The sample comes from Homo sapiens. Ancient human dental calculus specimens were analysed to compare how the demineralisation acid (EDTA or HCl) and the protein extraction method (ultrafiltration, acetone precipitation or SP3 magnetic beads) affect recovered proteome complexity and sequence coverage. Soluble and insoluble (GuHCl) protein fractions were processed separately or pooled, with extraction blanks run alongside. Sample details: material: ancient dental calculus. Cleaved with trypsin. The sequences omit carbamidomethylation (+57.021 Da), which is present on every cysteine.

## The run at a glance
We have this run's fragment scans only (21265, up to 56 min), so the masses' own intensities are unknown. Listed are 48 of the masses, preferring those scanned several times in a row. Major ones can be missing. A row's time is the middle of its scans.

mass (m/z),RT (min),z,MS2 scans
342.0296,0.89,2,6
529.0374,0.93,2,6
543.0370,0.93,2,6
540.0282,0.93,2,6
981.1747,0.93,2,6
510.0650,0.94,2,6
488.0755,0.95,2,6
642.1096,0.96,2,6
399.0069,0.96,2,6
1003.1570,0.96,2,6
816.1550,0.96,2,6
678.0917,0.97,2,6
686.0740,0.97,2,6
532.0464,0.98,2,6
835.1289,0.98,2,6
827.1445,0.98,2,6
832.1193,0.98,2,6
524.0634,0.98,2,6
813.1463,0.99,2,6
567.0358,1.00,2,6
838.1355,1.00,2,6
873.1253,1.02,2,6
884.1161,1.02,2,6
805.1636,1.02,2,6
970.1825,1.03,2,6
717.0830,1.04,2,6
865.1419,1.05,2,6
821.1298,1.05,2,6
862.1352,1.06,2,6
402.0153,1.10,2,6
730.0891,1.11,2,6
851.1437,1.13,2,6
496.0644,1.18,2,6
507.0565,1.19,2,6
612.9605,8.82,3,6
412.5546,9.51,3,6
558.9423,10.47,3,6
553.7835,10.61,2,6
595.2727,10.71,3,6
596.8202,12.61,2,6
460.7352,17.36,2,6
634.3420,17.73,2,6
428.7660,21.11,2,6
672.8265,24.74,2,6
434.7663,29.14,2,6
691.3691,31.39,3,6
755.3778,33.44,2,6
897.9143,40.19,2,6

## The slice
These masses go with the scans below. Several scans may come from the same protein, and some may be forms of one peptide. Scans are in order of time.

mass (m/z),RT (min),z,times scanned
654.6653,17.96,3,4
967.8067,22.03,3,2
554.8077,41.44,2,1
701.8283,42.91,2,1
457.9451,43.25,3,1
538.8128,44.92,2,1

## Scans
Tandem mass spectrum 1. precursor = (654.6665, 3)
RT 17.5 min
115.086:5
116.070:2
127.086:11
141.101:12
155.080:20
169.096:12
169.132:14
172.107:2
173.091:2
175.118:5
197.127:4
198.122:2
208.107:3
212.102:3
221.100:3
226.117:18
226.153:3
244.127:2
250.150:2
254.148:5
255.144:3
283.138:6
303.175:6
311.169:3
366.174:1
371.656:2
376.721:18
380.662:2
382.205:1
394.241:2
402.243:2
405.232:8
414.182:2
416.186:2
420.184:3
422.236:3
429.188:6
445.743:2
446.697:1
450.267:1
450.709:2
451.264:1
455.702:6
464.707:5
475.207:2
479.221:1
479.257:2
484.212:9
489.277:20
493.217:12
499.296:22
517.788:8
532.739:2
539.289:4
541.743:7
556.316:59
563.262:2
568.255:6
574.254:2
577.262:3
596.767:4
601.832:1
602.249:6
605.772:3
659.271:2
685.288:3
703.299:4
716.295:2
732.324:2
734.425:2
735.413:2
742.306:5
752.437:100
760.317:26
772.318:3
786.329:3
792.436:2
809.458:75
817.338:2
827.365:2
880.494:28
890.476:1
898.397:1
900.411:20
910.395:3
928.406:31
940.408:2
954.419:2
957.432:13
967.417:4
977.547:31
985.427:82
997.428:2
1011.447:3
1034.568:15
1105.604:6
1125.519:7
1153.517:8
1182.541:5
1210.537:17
Peak identities: 752.437 is y8, 985.427 is b11, 809.458 is y9, 556.316 is y6, 977.547 is y11, 928.406 is b10, 880.494 is y10, 760.317 is b8, 499.296 is y5, 155.080 is int(GP), 489.277 is y11^2+, 900.411 is a10, 376.721 is y8^2+, 226.117 is int(GPA), 1210.537 is b14, 1034.568 is y12, 169.132 is int(PV-CO), 957.432 is a11, 169.096 is int(PA), 141.101 is int(PA-CO), 493.217 is b11^2+, 127.086 is int(GP-CO), 484.212 is b11-H2O^2+, 517.788 is y12^2+, 1153.517 is b13, 405.232 is y9^2+, 1125.519 is a13, 541.743 is b12^2+, 602.249 is b6, 303.175 is y3, 1105.604 is y13, 455.702 is b10-H2O^2+, 429.188 is b9^2+, 568.255 is b13-H2O^2+, 283.138 is int(GPAG), 464.707 is b10^2+, 742.306 is b8-H2O, 254.148 is int(GPV), 1182.541 is a14, 175.118 is y1, 967.417 is b11-H2O, 197.127 is int(PV), 703.299 is b7, 539.289 is y6-NH3, 596.767 is b14-H2O^2+, 605.772 is b14^2+, 577.262 is b13^2+, 685.288 is b7-H2O, 311.169 is int(GPVG), 420.184 is b9-H2O^2+, 422.236 is int(PAGPV), 910.395 is b10-H2O, 735.413 is y8-NH3, 479.257 is int(PAGPVG), 416.186 is b4, 380.662 is b8^2+, 532.739 is b12-H2O^2+, 371.656 is b8-H2O^2+, 732.324 is a8, 792.436 is y9-NH3, 574.254 is a6, 250.150 is y5^2+, 402.243 is y4, 601.832 is y14^2+, 450.267 is int(PVGPV)
Match: SGDRGETGPAGPAGPVGPVGAR
Certainty: high

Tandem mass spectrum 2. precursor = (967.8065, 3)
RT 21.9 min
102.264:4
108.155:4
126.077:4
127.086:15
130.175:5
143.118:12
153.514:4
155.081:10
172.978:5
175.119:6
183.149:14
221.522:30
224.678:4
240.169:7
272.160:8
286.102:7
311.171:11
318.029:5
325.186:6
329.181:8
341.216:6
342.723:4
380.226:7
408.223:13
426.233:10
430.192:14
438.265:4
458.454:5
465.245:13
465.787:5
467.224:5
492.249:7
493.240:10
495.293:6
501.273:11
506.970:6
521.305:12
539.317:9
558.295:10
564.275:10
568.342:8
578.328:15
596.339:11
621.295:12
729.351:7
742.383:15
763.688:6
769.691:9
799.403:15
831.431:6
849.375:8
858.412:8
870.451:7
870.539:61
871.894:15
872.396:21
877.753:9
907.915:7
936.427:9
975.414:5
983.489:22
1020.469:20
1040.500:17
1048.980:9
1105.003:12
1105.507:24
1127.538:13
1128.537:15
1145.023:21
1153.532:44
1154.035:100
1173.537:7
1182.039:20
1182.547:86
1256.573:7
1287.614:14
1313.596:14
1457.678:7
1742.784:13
Peak identities: 1154.035 is y26^2+ 13C, 1153.532 is y26^2+, 1105.507 is y25^2+ 13C, 983.489 is y11, 1145.023 is y26-NH3^2+, 1182.039 is y27^2+, 1040.500 is y12, 742.383 is y8, 799.403 is y9, 578.328 is b7-H2O, 1128.537 is y13 13C, 1313.596 is y15, 430.192 is int(DKGE), 408.223 is b5-H2O, 1127.538 is y13, 521.305 is b6-H2O, 143.118 is a2, 1105.003 is y25^2+, 311.171 is b4-H2O, 501.273 is y5, 596.339 is b7, 564.275 is y13^2+, 426.233 is b5, 558.295 is y6, 539.317 is b6, 272.160 is b3, 568.342 is a7, 329.181 is b4, 1256.573 is y14, 1173.537 is y27-NH3^2+, 492.249 is y11^2+, 286.102 is int(P[Oxidation]GD), 325.186 is int(GPIG), 175.119 is y1
Match: GLTGPIGPP[Oxidation]GP[Oxidation]AGAP[Oxidation]GDKGESGPSGP[Oxidation]AGPTGAR
Certainty: very low

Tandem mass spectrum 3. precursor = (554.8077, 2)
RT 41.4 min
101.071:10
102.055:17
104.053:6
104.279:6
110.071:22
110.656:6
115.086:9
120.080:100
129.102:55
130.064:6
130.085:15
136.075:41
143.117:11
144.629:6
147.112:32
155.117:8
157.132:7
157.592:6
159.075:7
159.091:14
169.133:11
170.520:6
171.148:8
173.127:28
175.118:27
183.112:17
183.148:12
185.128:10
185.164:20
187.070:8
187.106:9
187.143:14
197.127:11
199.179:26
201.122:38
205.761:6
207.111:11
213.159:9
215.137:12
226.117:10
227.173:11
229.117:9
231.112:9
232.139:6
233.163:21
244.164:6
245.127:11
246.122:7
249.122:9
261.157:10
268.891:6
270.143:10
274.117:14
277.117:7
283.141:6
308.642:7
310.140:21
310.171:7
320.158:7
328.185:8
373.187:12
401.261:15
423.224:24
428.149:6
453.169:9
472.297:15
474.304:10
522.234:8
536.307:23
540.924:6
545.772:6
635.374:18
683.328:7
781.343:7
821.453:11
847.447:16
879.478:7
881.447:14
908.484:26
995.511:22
Peak identities: 129.102 is y1-H2O, 201.122 is b2, 147.112 is y1, 173.127 is a2, 908.484 is y7, 423.224 is y3, 536.307 is y4, 995.511 is y8, 310.140 is y2, 635.374 is y5, 183.112 is b2-H2O, 130.085 is y1-NH3, 159.091 is immonium W, 373.187 is int(SWV), 821.453 is y6, 270.143 is b3-H2O, 104.053 is immonium M
Match: LSSWVLLM[Dioxidation]K
Certainty: fairly high

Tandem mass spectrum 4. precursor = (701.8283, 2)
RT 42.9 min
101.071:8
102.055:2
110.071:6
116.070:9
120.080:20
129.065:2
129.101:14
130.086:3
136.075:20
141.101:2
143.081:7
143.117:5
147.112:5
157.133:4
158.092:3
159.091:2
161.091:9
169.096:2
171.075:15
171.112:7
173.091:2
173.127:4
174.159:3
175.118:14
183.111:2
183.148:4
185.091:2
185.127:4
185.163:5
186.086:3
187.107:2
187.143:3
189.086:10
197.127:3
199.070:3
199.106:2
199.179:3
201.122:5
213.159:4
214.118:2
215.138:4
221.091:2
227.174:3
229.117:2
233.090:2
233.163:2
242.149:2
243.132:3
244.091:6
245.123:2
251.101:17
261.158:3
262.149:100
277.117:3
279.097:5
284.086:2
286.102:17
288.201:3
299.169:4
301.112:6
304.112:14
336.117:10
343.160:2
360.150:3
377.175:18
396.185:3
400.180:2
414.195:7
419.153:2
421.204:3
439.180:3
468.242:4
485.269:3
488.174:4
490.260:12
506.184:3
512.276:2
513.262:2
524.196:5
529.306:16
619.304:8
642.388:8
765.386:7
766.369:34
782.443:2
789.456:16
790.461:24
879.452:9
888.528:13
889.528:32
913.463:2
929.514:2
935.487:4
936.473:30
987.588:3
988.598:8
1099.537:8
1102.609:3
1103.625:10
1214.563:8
Peak identities: 262.149 is y2, 766.369 is y6, 936.473 is y8, 136.075 is immonium Y, 120.080 is immonium F, 377.175 is y3, 286.102 is b3-H2O, 251.101 is int(DY-CO), 171.075 is b2-H2O, 304.112 is b3, 175.118 is y1, 490.260 is y4, 189.086 is b2, 336.117 is int(DYG), 879.452 is y7, 161.091 is a2, 1099.537 is y9, 1214.563 is y10, 619.304 is y5, 171.112 is int(GI), 201.122 is int(IN[Deamidated]-CO), 143.117 is int(GI-CO), 524.196 is b5, 279.097 is int(DY), 215.138 is int(Q[Deamidated]I-CO), 243.132 is int(Q[Deamidated]I), 506.184 is b5-H2O, 277.117 is int(FQ[Deamidated]), 360.150 is y3-NH3, 158.092 is y1-NH3, 261.158 is int(IF), 229.117 is int(IN[Deamidated]), 233.163 is int(IF-CO), 245.123 is y2-NH3, 221.091 is int(YG)
Match: STDYGIFQ[Deamidated]IN[Deamidated]SR
Certainty: high

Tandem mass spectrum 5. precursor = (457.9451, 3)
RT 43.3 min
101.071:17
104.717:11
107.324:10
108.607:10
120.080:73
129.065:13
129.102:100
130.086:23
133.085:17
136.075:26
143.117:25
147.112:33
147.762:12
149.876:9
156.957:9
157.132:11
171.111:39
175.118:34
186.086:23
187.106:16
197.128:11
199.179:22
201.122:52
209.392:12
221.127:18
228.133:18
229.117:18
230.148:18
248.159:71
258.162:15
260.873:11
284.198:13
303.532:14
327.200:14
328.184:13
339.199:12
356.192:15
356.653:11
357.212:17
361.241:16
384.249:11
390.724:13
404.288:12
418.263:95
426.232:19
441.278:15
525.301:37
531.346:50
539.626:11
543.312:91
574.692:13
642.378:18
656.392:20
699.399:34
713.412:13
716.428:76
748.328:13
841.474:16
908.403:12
Peak identities: 129.102 is y1-H2O, 418.263 is y4, 543.312 is b5, 716.428 is y7, 248.159 is y2, 201.122 is a2, 531.346 is y5, 171.111 is int(LG), 525.301 is b5-H2O, 699.399 is y7-NH3, 147.112 is y1, 143.117 is int(LG-CO), 130.086 is y1-NH3, 186.086 is int(GQ), 656.392 is b6, 426.232 is b4-H2O, 230.148 is y2-H2O, 642.378 is y6-NH3, 229.117 is b2, 357.212 is b3, 101.071 is immonium Q, 361.241 is y3, 841.474 is b8, 187.106 is int(SV), 356.192 is int(GQLG), 713.412 is b7, 339.199 is b3-H2O
Match: DLKSVLGQLGITK
Certainty: high

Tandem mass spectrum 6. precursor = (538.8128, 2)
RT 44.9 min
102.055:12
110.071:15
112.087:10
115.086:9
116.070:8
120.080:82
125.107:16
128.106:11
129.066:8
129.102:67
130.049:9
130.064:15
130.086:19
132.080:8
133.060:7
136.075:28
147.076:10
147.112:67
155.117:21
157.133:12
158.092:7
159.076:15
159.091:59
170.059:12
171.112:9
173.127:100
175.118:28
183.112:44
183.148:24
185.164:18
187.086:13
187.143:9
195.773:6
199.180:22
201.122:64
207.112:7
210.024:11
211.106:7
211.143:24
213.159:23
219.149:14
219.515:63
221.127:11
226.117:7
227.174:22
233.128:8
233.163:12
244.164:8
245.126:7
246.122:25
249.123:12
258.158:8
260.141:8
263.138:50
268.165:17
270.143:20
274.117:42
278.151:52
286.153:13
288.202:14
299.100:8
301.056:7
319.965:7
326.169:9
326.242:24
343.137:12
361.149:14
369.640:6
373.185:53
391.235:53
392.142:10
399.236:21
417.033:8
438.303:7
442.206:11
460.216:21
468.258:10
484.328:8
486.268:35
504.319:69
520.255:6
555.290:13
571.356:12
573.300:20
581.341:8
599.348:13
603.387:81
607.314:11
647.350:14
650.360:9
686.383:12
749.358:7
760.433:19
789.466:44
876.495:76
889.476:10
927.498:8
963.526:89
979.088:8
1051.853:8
Compared with scan 3, this peptide measures about 31.99 Da lighter. Shared peaks include that scan's b2 and y1. Moved by the same mass: that scan's y2 to 278.151, y3 to 391.235, y4 to 504.319, y5 to 603.387, y6 to 789.466.
Peak identities: 173.127 is a2, 963.526 is y8, 603.387 is y5, 876.495 is y7, 504.319 is y4, 147.112 is y1, 129.102 is y1-H2O, 201.122 is b2, 159.091 is immonium W, 373.185 is int(SWV), 391.235 is y3, 278.151 is y2, 183.112 is b2-H2O, 789.466 is y6, 486.268 is int(SWVL), 326.242 is int(VLL), 399.236 is int(WVL), 460.216 is int(SSWV), 270.143 is b3-H2O, 573.300 is b5, 130.086 is y1-NH3, 361.149 is int(SSW), 555.290 is b5-H2O, 686.383 is b6, 343.137 is int(SSW-H2O), 260.141 is y2-H2O
Match: LSSWVLLMK
Certainty: high

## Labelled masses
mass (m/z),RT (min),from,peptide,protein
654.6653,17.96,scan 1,SGDRGETGPAGPAGPVGPVGAR,COL1A1
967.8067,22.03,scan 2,GLTGPIGPP[Oxidation]GP[Oxidation]AGAP[Oxidation]GDKGESGPSGP[Oxidation]AGPTGAR (only a guess),"COL1A1, if the peptide is right"
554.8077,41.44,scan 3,LSSWVLLM[Dioxidation]K,SERPINA1
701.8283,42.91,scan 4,STDYGIFQ[Deamidated]IN[Deamidated]SR,LYZ
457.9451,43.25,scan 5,DLKSVLGQLGITK,SERPINA1
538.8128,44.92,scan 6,LSSWVLLMK,SERPINA1

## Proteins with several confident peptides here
- Scans 3, 5 and 6: 2 peptides of Alpha-1-antitrypsin (SERPINA1, P01009). These scans cover residues 259-267 and 322-334 of its 418 residues.